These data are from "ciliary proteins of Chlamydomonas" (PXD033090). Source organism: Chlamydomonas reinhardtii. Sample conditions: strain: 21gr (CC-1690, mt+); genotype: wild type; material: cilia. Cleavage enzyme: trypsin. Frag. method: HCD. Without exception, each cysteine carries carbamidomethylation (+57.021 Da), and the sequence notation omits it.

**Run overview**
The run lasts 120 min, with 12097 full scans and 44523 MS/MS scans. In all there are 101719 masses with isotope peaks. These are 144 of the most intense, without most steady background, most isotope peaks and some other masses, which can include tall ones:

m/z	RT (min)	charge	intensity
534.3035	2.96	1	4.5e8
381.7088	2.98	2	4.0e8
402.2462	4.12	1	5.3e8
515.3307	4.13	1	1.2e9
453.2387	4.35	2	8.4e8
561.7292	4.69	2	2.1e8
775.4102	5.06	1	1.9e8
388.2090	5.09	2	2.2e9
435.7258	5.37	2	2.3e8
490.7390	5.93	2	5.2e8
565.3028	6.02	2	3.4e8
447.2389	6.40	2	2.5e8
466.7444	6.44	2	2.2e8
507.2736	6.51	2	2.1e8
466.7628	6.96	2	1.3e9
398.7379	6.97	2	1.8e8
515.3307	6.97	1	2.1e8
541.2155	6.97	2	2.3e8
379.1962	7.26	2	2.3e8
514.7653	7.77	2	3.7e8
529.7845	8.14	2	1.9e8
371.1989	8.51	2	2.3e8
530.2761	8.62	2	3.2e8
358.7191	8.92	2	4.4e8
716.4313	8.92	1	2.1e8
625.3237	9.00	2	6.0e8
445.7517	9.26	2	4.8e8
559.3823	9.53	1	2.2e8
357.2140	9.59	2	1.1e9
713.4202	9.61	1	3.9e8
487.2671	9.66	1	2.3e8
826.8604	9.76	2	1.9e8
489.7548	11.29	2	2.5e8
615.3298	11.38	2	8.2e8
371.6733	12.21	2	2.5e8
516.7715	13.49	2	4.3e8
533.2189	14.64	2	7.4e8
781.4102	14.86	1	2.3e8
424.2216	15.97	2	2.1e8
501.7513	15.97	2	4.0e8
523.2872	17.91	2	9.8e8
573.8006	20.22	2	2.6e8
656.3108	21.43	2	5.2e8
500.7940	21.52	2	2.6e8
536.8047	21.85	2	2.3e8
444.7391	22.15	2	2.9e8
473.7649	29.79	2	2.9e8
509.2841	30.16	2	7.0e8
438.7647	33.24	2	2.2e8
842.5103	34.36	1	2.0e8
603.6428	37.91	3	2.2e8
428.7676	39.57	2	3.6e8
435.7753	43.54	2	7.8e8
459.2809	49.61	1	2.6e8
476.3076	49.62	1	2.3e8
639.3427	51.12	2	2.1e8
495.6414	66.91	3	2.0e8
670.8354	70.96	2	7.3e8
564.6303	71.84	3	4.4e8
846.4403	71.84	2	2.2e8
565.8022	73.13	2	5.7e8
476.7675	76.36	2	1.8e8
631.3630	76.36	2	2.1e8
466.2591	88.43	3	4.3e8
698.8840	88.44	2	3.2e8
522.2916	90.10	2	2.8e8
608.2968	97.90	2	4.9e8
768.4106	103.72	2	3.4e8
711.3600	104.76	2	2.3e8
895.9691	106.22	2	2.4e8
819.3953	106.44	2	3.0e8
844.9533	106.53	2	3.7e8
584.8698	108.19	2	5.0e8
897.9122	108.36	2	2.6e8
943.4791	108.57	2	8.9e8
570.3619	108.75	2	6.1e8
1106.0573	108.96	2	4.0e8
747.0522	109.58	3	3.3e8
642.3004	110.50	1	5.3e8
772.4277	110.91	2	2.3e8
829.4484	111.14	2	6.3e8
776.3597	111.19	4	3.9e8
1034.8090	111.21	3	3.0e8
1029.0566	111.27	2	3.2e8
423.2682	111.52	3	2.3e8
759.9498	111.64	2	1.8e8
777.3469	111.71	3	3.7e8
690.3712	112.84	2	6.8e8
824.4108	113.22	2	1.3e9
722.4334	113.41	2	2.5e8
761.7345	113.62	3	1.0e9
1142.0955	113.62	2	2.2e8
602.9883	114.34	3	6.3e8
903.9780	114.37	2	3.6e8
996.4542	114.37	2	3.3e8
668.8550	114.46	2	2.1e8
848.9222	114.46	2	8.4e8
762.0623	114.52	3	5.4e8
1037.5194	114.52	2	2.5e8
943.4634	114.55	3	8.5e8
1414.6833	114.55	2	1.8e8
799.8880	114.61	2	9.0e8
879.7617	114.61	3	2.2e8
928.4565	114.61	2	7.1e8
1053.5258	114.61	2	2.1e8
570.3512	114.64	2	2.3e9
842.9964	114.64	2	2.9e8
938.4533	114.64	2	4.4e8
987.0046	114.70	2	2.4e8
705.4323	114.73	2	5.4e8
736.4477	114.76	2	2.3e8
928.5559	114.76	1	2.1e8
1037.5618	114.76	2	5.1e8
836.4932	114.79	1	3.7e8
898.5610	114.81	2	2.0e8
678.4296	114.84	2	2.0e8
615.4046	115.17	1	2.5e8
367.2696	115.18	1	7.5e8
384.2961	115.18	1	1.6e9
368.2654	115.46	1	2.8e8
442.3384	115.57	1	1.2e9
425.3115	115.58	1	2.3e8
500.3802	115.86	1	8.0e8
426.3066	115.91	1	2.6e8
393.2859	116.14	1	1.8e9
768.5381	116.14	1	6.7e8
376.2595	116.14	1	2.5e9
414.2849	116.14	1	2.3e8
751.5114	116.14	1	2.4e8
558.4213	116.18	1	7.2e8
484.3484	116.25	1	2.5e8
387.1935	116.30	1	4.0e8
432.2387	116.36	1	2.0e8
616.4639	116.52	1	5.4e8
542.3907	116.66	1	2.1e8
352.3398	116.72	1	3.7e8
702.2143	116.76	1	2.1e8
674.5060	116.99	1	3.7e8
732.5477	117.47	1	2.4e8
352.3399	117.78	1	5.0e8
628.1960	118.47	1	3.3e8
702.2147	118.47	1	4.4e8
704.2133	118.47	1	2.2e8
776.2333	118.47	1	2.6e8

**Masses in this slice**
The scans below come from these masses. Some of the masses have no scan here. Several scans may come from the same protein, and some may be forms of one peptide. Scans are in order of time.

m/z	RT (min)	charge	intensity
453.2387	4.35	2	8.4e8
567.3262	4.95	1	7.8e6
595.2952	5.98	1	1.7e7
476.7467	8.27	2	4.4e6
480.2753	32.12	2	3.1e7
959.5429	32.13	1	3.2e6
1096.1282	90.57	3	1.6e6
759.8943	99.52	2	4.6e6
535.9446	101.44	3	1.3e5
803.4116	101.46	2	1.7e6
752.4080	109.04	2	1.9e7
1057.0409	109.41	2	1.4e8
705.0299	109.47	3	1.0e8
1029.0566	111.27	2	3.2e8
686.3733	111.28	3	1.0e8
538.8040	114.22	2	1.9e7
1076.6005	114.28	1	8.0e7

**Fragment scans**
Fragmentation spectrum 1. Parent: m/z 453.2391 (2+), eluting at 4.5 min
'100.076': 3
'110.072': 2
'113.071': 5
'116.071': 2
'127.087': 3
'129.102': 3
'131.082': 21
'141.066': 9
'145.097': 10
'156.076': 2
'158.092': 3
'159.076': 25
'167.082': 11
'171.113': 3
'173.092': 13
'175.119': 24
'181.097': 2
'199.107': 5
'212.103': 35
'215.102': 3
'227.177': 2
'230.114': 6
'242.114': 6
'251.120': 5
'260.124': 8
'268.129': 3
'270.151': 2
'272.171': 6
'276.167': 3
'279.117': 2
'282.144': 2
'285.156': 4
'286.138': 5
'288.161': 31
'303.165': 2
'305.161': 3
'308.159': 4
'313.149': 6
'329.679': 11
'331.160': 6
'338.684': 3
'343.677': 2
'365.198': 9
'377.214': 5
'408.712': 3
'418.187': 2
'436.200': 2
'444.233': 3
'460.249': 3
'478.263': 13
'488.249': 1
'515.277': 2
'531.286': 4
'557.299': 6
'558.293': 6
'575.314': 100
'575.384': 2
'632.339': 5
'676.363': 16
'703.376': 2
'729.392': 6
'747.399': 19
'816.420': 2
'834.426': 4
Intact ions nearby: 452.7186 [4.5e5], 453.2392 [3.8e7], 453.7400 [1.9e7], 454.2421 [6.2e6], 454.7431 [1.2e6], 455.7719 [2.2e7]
Labelled peaks:
131.082,a2+
141.066,b2-H2O+
145.097,AT-CO internal
158.092,y1-NH3+
159.076,b2+
171.113,TP-CO internal
173.092,AT internal
175.119,y1+
181.097,TP-H2O internal
199.107,TP internal
212.103,b3-H2O+
230.114,b3+
242.114,SAT-H2O internal
260.124,SAT internal
276.167,y2+
288.161,y5++
303.165,a4+
313.149,b4-H2O+
329.679,y6-H2O++
331.160,b4+
338.684,y6++
365.198,y7-H2O++
377.214,y3+
408.712,y8-H2O++
444.233,prec-H2O++
460.249,y4-H2O+
478.263,y4+
557.299,y5-H2O+
558.293,y5-NH3+
575.314,y5+
676.363,y6+
729.392,y7-H2O+
747.399,y7+
816.420,y8-H2O+
834.426,y8+
Likeliest peptide: ASATPTTTR (99%)
Source protein: Uncharacterized protein (CHLRE_09g392867v5, A0A2K3DCH9)

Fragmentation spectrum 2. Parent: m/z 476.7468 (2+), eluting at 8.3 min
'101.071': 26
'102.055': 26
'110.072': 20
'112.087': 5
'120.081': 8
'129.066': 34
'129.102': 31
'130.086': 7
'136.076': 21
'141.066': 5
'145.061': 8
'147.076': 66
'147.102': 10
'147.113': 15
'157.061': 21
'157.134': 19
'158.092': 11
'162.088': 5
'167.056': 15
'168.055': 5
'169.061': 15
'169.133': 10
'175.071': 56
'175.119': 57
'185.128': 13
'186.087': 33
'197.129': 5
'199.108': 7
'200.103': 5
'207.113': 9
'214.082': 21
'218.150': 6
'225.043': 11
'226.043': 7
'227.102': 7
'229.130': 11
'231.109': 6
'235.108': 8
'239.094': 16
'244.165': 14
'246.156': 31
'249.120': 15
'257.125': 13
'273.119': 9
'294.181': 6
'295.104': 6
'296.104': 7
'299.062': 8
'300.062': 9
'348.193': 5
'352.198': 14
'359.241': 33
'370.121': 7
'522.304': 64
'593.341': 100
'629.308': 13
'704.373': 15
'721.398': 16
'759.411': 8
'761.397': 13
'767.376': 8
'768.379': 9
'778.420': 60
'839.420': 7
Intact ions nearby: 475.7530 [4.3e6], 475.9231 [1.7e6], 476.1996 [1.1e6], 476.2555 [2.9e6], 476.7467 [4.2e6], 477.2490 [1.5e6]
Labelled peaks:
101.071,imm. Q
112.087,imm. R-NH3
136.076,imm. Y
145.061,SG internal
147.076,a2+
157.061,b2-H2O+
157.134,IA-CO internal
158.092,y1-NH3+
175.071,b2+
175.119,y1+
185.128,IA internal
186.087,GQ internal
200.103,QA internal
207.113,AY-CO internal
214.082,b3-H2O+
229.130,y2-NH3+
235.108,AY internal
246.156,y2+
257.125,GQA internal
273.119,SGQ internal
348.193,AYI internal
359.241,y3+
522.304,y4+
593.341,y5+
704.373,y6-NH3+
721.398,y6+
761.397,y7-NH3+
778.420,y7+
Likeliest peptide: SSGQAYIAR (99%)
Source protein: Uncharacterized protein (CHLRE_09g392867v5, A0A2K3DCH9)

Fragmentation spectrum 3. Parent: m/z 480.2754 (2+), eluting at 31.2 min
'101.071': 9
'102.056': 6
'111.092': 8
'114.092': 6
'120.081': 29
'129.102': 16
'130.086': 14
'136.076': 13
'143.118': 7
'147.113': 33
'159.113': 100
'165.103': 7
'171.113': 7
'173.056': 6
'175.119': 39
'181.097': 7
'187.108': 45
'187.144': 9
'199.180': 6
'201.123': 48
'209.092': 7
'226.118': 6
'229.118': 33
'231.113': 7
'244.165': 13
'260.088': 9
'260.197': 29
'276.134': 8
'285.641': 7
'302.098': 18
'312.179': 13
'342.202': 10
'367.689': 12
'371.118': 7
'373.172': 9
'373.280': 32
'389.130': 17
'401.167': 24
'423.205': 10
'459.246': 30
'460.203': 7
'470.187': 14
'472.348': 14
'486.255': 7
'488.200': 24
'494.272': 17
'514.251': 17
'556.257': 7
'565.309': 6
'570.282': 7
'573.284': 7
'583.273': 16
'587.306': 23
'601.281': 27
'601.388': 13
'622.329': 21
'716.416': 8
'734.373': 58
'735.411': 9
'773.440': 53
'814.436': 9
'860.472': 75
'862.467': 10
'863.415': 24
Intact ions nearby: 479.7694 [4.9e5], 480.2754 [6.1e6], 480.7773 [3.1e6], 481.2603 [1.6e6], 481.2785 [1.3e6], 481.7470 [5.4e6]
Labelled peaks:
102.056,imm. E
129.102,y1-H2O+
130.086,y1-NH3+
147.113,y1+
159.113,a2+
187.108,b2+
226.118,b3-H2O+
260.088,SGD internal
260.197,y2+
302.098,GDE internal
342.202,EVL internal
373.280,y3+
389.130,SGDE internal
401.167,GDEV internal
460.203,a5+
470.187,b5-H2O+
472.348,y4+
488.200,b5+
601.388,y5+
716.416,y6+
773.440,y7+
860.472,y8+
Likeliest peptide: VSGDEVLIK (99%)
Source protein: Uncharacterized protein (CHLRE_09g392867v5, A0A2K3DCH9)

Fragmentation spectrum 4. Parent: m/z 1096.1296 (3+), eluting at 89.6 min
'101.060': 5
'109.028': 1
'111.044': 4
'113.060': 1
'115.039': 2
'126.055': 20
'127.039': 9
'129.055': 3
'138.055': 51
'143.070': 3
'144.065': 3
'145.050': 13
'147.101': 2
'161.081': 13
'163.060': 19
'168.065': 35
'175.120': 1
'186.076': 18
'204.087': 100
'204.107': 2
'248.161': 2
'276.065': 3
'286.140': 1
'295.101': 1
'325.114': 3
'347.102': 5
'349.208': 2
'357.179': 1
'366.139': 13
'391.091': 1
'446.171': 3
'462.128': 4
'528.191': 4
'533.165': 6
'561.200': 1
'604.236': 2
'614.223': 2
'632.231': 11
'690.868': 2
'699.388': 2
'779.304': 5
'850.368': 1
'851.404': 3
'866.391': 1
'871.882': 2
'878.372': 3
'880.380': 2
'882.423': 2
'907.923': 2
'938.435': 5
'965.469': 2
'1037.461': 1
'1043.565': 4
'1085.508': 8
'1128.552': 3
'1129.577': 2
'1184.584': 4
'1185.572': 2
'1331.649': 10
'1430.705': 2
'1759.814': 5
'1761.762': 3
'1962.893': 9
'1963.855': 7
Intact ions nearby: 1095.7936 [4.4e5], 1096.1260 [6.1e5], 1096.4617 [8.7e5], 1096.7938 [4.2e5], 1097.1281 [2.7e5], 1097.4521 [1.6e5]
Labelled peaks:
138.055,HexNAc fragment
144.065,HexNAc fragment
168.065,HexNAc-2H2O
186.076,HexNAc-H2O
204.087,HexNAc
248.161,y2+
276.065,DC internal
286.140,DAV internal
347.102,b3+
349.208,y3+
366.139,HexHexNAc
391.091,DCD internal
446.171,CDAV internal
462.128,b4+
528.191,Hex2HexNAc
533.165,b5+
604.236,a6+
614.223,b6-H2O+
632.231,b6+
779.304,b7+
878.372,b8+
882.423,y9+
1128.552,y11+
1759.814,Y0+
1962.893,Y1+
Likeliest peptide: ADCDAVFVFSGAGNTTK, glycosylated (about 1525 Da of glycan, composition uncertain), taking the precursor as the M+2 isotope peak (90%)
Source protein: Uncharacterized protein (CHLRE_09g392867v5, A0A2K3DCH9)

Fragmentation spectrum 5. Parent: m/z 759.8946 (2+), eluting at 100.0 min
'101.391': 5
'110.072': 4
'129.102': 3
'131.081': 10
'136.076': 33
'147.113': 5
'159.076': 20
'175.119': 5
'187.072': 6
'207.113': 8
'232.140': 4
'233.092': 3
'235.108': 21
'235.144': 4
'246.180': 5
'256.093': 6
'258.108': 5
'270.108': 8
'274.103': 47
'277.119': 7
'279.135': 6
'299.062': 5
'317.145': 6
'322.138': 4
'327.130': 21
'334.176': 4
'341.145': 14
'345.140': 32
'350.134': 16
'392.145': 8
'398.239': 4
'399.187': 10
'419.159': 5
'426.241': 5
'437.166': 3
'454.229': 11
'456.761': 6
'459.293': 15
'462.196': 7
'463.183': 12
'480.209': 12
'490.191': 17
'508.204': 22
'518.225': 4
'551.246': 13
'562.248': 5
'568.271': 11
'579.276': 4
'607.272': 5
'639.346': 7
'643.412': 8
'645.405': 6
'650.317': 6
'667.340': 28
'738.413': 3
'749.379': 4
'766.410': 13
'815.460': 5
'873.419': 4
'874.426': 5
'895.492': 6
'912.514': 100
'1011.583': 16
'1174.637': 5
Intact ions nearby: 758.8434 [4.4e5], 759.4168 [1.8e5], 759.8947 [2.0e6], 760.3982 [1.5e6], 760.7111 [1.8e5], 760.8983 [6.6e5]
Labelled peaks:
129.102,y1-H2O+
131.081,a2+
136.076,imm. Y
147.113,y1+
159.076,b2+
187.072,AD internal
207.113,AY-CO internal
235.108,AY internal
246.180,y2+
256.093,b3-H2O+
258.108,ADA internal
270.108,PGD internal
274.103,b3+
317.145,a4+
327.130,b4-H2O+
334.176,AYV internal
341.145,PGDA internal
345.140,b4+
350.134,DAY internal
398.239,AINV internal
454.229,PGDAI internal
456.761,y9++
459.293,y4+
480.209,a5+
490.191,b5-H2O+
508.204,b5+
568.271,PGDAIN internal
579.276,a6+
607.272,b6+
643.412,y6+
815.460,y8+
895.492,y9-NH3+
912.514,y9+
1011.583,y10+
1174.637,y11+
Likeliest peptide: SADAYVPGDAINVVK (99%)
Source protein: Uncharacterized protein (CHLRE_09g392867v5, A0A2K3DCH9)

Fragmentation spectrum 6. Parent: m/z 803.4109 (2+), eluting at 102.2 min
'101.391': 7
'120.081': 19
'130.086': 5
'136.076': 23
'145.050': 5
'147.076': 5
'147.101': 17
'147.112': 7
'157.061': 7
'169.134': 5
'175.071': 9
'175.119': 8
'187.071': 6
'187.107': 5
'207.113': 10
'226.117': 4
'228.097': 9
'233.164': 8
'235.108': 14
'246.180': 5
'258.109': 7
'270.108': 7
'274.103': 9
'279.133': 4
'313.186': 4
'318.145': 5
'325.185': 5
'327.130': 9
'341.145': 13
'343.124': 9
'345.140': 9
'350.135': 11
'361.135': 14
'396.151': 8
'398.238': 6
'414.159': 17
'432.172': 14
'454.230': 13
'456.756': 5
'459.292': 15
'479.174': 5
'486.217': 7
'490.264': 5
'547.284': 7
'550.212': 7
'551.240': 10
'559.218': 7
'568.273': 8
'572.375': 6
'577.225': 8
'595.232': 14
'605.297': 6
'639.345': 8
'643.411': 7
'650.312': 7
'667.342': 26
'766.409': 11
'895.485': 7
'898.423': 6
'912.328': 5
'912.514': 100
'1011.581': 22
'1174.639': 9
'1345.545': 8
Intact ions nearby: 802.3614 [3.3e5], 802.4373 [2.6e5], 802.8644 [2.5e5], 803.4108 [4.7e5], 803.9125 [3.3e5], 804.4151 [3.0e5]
Against scan 5, this peptide measures about 87.03 Da heavier. Shared peaks include scan 5's y1+, y2+, y4+, y6+, y9+, y9++, y10+ and y11+. Shifted by that mass: that scan's b3+ to 361.135 (b4+ here), b4+ to 432.172 (b5+ here), b5+ to 595.232 (b6+ here).
Labelled peaks:
130.086,y1-NH3+
136.076,imm. Y
147.076,a2+
147.112,y1+
157.061,b2-H2O+
175.071,b2+
187.071,AD internal
207.113,AY-CO internal
228.097,b3-H2O+
235.108,AY internal
246.180,y2+
258.109,ADA internal
270.108,PGD internal
274.103,SAD internal
313.186,NVV internal
341.145,PGDA internal
343.124,b4-H2O+
345.140,SADA internal
350.135,DAY internal
361.135,b4+
398.238,AINV internal
414.159,b5-H2O+
432.172,b5+
454.230,PGDAI internal
456.756,y9++
459.292,y4+
568.273,PGDAIN internal
572.375,y5+
577.225,b6-H2O+
595.232,b6+
643.411,y6+
895.485,y9-NH3+
912.514,y9+
1011.581,y10+
1174.639,y11+
Likeliest peptide: SSADAYVPGDAINVVK (99%)
Source protein: Uncharacterized protein (CHLRE_09g392867v5, A0A2K3DCH9)

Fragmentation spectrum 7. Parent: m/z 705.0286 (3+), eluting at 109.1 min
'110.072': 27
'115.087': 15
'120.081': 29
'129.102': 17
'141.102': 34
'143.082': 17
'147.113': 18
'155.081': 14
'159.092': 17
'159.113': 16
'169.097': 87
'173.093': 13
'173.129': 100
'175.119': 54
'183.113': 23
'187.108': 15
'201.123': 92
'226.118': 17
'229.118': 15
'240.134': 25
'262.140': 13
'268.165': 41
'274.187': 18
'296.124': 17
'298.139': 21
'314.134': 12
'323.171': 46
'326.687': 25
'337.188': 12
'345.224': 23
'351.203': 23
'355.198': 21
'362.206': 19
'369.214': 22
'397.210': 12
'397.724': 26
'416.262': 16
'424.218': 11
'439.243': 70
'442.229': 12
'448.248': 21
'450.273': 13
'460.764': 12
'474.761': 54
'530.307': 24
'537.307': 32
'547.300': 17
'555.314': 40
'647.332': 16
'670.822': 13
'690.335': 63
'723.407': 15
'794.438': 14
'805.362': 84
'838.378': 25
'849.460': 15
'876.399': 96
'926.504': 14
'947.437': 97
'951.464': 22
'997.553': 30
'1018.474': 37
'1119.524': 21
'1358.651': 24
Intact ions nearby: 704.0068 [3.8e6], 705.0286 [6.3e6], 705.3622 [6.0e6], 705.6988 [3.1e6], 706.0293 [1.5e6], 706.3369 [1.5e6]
Labelled peaks:
115.087,AA-CO internal
141.102,PA-CO internal
143.082,AA internal
155.081,AT-H2O internal
159.113,VS-CO internal
169.097,PA internal
173.093,AT internal
173.129,a2+
175.119,y1+
183.113,b2-H2O+
187.108,VS internal
201.123,b2+
240.134,PAA internal
268.165,PAV internal
274.187,y2+
345.224,y3+
351.203,b4-H2O+
355.198,PAVS internal
369.214,b4+
416.262,y4+
442.229,PAVSS internal
450.273,b5-H2O+
530.307,y5+
537.307,b6-H2O+
555.314,b6+
670.822,y14-H2O++
690.335,y6+
805.362,y7+
876.399,y8+
947.437,y9+
1018.474,y10+
1119.524,y11+
1358.651,y14+
Likeliest peptide: SLPAVSSLPAATAAADCNAAVR (99%)
Source protein: Uncharacterized protein (CHLRE_09g392867v5, A0A2K3DCH9)

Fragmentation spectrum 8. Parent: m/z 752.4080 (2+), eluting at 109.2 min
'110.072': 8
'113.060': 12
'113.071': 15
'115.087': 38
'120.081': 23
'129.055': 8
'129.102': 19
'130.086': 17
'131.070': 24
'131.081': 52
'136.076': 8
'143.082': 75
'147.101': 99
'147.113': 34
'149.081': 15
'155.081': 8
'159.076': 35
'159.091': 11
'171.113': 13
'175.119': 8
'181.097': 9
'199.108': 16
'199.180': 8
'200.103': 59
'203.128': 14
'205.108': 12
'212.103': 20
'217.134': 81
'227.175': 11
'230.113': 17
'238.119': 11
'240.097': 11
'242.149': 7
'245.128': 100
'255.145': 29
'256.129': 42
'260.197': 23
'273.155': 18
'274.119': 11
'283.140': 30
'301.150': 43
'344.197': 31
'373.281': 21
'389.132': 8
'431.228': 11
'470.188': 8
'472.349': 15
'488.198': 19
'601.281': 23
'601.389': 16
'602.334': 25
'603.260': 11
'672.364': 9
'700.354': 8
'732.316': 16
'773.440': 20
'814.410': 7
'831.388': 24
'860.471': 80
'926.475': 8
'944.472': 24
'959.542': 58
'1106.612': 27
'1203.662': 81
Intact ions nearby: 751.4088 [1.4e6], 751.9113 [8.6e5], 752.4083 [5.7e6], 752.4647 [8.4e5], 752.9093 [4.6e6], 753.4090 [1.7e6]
Against scan 3, this peptide measures about 544.27 Da heavier. The peaks in common include that scan's y1+, y2+, y3+, y4+, y5+, y7+ and y8+.
Labelled peaks:
115.087,a2+
120.081,imm. F
129.102,y1-H2O+
130.086,y1-NH3+
131.081,GT-CO internal
143.082,b2+
147.113,y1+
159.076,GT internal
171.113,TP-CO internal
181.097,TP-H2O internal
199.108,TP internal
199.180,LI-CO internal
200.103,b3+
212.103,AGT-H2O internal
217.134,PF-CO internal
227.175,LI internal
230.113,AGT internal
238.119,GTP-H2O internal
245.128,PF internal
256.129,GTP internal
260.197,y2+
273.155,a4+
283.140,b4-H2O+
301.150,b4+
344.197,PFV internal
373.281,y3+
389.132,SGDE internal
431.228,PFVS internal
472.349,y4+
601.389,y5+
602.334,y11++
672.364,y13-H2O++
773.440,y7+
860.471,y8+
959.542,y9+
1106.612,y10+
1203.662,y11+
Likeliest peptide: AAGTPFVSGDEVLIK (99%)
Source protein: Uncharacterized protein (CHLRE_09g392867v5, A0A2K3DCH9)

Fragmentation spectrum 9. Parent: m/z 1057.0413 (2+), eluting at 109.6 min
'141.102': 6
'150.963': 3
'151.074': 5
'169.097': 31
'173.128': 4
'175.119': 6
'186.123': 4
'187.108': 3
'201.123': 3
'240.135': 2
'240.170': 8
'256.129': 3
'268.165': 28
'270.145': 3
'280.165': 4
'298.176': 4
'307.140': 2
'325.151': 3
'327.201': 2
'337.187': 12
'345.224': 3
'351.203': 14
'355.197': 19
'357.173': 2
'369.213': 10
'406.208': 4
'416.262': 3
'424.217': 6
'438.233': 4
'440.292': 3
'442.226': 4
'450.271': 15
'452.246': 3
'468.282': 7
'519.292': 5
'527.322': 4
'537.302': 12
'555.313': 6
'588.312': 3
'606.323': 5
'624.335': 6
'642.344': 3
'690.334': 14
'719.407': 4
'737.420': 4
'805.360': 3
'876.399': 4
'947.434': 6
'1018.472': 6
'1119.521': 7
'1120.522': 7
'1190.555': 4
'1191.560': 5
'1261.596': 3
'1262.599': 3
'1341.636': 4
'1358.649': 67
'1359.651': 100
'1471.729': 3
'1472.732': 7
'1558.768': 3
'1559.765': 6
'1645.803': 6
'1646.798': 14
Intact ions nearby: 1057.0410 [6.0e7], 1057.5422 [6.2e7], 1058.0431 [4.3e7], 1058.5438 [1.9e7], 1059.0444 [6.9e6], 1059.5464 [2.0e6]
Same neutral mass as scan 7, at another charge. Recurring here: scan 7's y4+, y6+, y7+, y8+, y9+, y10+, y11+ and y14+.
Labelled peaks:
141.102,PA-CO internal
169.097,PA internal
173.128,a2+
175.119,y1+
187.108,VS internal
201.123,b2+
240.135,PAA internal
268.165,PAV internal
280.165,b3-H2O+
298.176,b3+
345.224,y3+
351.203,b4-H2O+
355.197,PAVS internal
369.213,b4+
416.262,y4+
442.226,PAVSS internal
450.271,b5-H2O+
468.282,b5+
527.322,a6+
537.302,b6-H2O+
555.313,b6+
624.335,b7-H2O+
642.344,b7+
690.334,y6+
737.420,b8-H2O+
805.360,y7+
876.399,y8+
947.434,y9+
1018.472,y10+
1119.521,y11+
1120.522,y11+ isotope
1190.555,y12+
1191.560,y12+ isotope
1261.596,y13+
1262.599,y13+ isotope
1358.649,y14+
1359.651,y14+ isotope
1471.729,y15+
1558.768,y16+
1645.803,y17+
Likeliest peptide: SLPAVSSLPAATAAADCNAAVR (99%)
Source protein: Uncharacterized protein (CHLRE_09g392867v5, A0A2K3DCH9)

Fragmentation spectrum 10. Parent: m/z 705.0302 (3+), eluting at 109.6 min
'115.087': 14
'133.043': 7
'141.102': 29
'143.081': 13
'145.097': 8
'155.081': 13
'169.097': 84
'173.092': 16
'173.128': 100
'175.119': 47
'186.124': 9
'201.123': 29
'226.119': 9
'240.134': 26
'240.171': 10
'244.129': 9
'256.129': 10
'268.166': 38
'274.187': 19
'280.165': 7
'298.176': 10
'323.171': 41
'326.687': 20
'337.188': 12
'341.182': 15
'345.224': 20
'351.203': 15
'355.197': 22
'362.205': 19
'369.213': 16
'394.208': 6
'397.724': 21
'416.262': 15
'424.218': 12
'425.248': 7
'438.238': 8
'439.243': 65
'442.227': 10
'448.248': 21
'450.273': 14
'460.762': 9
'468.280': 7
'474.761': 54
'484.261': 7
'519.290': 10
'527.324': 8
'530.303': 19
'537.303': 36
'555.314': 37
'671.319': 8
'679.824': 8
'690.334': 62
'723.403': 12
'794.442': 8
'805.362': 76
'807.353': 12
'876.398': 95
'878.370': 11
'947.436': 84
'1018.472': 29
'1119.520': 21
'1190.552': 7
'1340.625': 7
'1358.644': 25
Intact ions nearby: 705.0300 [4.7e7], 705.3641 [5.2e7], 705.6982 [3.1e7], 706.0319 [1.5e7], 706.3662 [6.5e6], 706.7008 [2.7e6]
Same neutral mass as scan 9, at another charge and at about the same time. Shared peaks include that scan's y6+, y7+, y8+, y9+, y10+, y11+, y12+ and y14+.
Labelled peaks:
115.087,AA-CO internal
133.043,imm. C(cam)
141.102,PA-CO internal
143.081,AA internal
145.097,AT-CO internal
155.081,AT-H2O internal
169.097,PA internal
173.092,AT internal
173.128,a2+
175.119,y1+
201.123,b2+
226.119,AAT-H2O internal
240.134,PAA internal
244.129,AAT internal
268.166,PAV internal
274.187,y2+
280.165,b3-H2O+
298.176,b3+
341.182,PAAT internal
345.224,y3+
351.203,b4-H2O+
355.197,PAVS internal
369.213,b4+
416.262,y4+
442.227,PAVSS internal
450.273,b5-H2O+
468.280,b5+
530.303,y5+
537.303,b6-H2O+
555.314,b6+
671.319,y14-NH3++
679.824,y14++
690.334,y6+
805.362,y7+
876.398,y8+
947.436,y9+
1018.472,y10+
1119.520,y11+
1190.552,y12+
1340.625,y14-H2O+
1358.644,y14+
Likeliest peptide: SLPAVSSLPAATAAADCNAAVR (99%)
Source protein: Uncharacterized protein (CHLRE_09g392867v5, A0A2K3DCH9)

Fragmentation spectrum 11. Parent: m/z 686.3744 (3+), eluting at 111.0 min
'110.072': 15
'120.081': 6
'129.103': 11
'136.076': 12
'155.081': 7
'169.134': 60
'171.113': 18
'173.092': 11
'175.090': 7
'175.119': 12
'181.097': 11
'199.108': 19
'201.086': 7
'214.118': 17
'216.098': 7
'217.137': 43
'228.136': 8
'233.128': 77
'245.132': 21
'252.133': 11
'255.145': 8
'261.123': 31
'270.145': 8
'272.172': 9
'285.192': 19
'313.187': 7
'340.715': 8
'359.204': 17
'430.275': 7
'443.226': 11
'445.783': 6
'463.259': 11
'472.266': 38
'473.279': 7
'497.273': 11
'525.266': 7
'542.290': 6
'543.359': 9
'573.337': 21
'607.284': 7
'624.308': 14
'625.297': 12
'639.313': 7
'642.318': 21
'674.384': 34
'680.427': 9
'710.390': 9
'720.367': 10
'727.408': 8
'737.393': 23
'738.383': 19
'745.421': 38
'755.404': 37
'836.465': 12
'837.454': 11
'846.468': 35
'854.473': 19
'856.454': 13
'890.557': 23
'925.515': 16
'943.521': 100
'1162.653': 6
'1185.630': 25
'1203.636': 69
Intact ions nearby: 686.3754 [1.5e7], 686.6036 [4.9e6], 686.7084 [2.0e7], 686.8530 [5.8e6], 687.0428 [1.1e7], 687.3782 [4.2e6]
Labelled peaks:
129.103,a2+
136.076,imm. Y
155.081,TA-H2O internal
171.113,PT-CO internal
173.092,TA internal
175.119,y1+
181.097,PT-H2O internal
199.108,PT internal
214.118,b3+
216.098,TN internal
228.136,y4-NH3++
233.128,PY-CO internal
252.133,PTA-H2O internal
255.145,y2-NH3+
261.123,PY internal
270.145,PTA internal
272.172,y2+
285.192,a4+
313.187,b4+
359.204,y3+
463.259,y9-H2O++
472.266,y9++
473.279,LVPY internal
573.337,y5+
624.308,b8-H2O+
625.297,b8-NH3+
642.318,b8+
674.384,y6+
727.408,y7-H2O+
737.393,b9-H2O+
738.383,b9-NH3+
745.421,y7+
755.404,b9+
836.465,b10-H2O+
837.454,b10-NH3+
846.468,y8+
854.473,b10+
925.515,y9-H2O+
943.521,y9+
1185.630,y11-H2O+
1203.636,y11+
Likeliest peptide: VGGVGGTNLVPYPTATTISPR (99%)
Source protein: Uncharacterized protein (CHLRE_09g392867v5, A0A2K3DCH9)

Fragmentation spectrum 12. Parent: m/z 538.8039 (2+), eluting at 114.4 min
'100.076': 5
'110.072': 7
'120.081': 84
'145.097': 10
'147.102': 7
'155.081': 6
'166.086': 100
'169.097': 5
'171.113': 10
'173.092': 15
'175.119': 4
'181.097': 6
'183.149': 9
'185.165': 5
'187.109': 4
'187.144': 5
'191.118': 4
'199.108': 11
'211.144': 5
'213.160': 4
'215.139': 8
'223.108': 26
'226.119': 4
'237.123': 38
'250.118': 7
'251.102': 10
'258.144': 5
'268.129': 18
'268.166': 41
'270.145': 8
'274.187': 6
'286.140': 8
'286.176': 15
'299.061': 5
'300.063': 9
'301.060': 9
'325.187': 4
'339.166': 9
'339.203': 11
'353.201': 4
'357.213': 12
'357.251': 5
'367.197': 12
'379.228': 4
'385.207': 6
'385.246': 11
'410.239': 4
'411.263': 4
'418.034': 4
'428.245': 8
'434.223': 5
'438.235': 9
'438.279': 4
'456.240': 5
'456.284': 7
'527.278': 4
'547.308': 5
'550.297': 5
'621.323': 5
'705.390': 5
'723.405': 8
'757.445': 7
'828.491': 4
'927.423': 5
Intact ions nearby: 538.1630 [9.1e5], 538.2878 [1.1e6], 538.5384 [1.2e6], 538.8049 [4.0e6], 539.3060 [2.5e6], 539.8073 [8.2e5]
Labelled peaks:
120.081,imm. F
145.097,a2+
155.081,b2-H2O+
166.086,y1+
169.097,AP internal
171.113,VA internal
173.092,b2+
181.097,PT-H2O internal
185.165,LV-CO internal
187.109,SV internal
187.144,TL-CO internal
199.108,PT internal
213.160,LV internal
215.139,TL internal
237.123,y2+
258.144,SVA internal
268.129,PTS-H2O internal
268.166,b3-H2O+
270.145,APT internal
286.140,PTS internal
286.176,b3+
357.251,a4+
385.207,PTSV internal
385.246,b4+
456.284,b5+
621.323,y6+
723.405,b8-H2O+
Likeliest peptide: ATLVAPTSVAF (99%)
Source protein: Uncharacterized protein (CHLRE_09g392867v5, A0A2K3DCH9)

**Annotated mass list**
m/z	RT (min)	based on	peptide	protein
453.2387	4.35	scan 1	ASATPTTTR	Uncharacterized protein (A0A2K3DCH9)
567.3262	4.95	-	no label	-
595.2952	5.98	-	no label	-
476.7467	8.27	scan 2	SSGQAYIAR	Uncharacterized protein (A0A2K3DCH9)
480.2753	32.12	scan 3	VSGDEVLIK	Uncharacterized protein (A0A2K3DCH9)
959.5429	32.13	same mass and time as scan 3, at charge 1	VSGDEVLIK	Uncharacterized protein (A0A2K3DCH9)
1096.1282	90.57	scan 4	ADCDAVFVFSGAGNTTK plus an N-glycan near 1525 Da; its composition is open, taking the precursor as the M+2 isotope peak	Uncharacterized protein (A0A2K3DCH9)
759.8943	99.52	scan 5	SADAYVPGDAINVVK	Uncharacterized protein (A0A2K3DCH9)
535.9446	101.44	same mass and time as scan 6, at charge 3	SSADAYVPGDAINVVK	Uncharacterized protein (A0A2K3DCH9)
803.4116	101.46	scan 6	SSADAYVPGDAINVVK	Uncharacterized protein (A0A2K3DCH9)
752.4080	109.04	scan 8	AAGTPFVSGDEVLIK	Uncharacterized protein (A0A2K3DCH9)
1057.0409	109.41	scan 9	SLPAVSSLPAATAAADCNAAVR	Uncharacterized protein (A0A2K3DCH9)
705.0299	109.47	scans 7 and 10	SLPAVSSLPAATAAADCNAAVR	Uncharacterized protein (A0A2K3DCH9)
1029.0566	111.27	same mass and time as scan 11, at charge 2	VGGVGGTNLVPYPTATTISPR	Uncharacterized protein (A0A2K3DCH9)
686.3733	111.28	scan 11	VGGVGGTNLVPYPTATTISPR	Uncharacterized protein (A0A2K3DCH9)
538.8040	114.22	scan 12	ATLVAPTSVAF	Uncharacterized protein (A0A2K3DCH9)
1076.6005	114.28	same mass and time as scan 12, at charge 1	ATLVAPTSVAF	Uncharacterized protein (A0A2K3DCH9)

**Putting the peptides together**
- Scans 1, 2, 3, 4, 5, 6, 7, 8, 9, 10, 11 and 12: 10 peptides of Uncharacterized protein (CHLRE_09g392867v5, A0A2K3DCH9). These scans cover residues 3314-3322, 3368-3376, 3398-3412, 3466-3482, 3504-3519, 3526-3546 and 3552-3584 of its 4389 residues.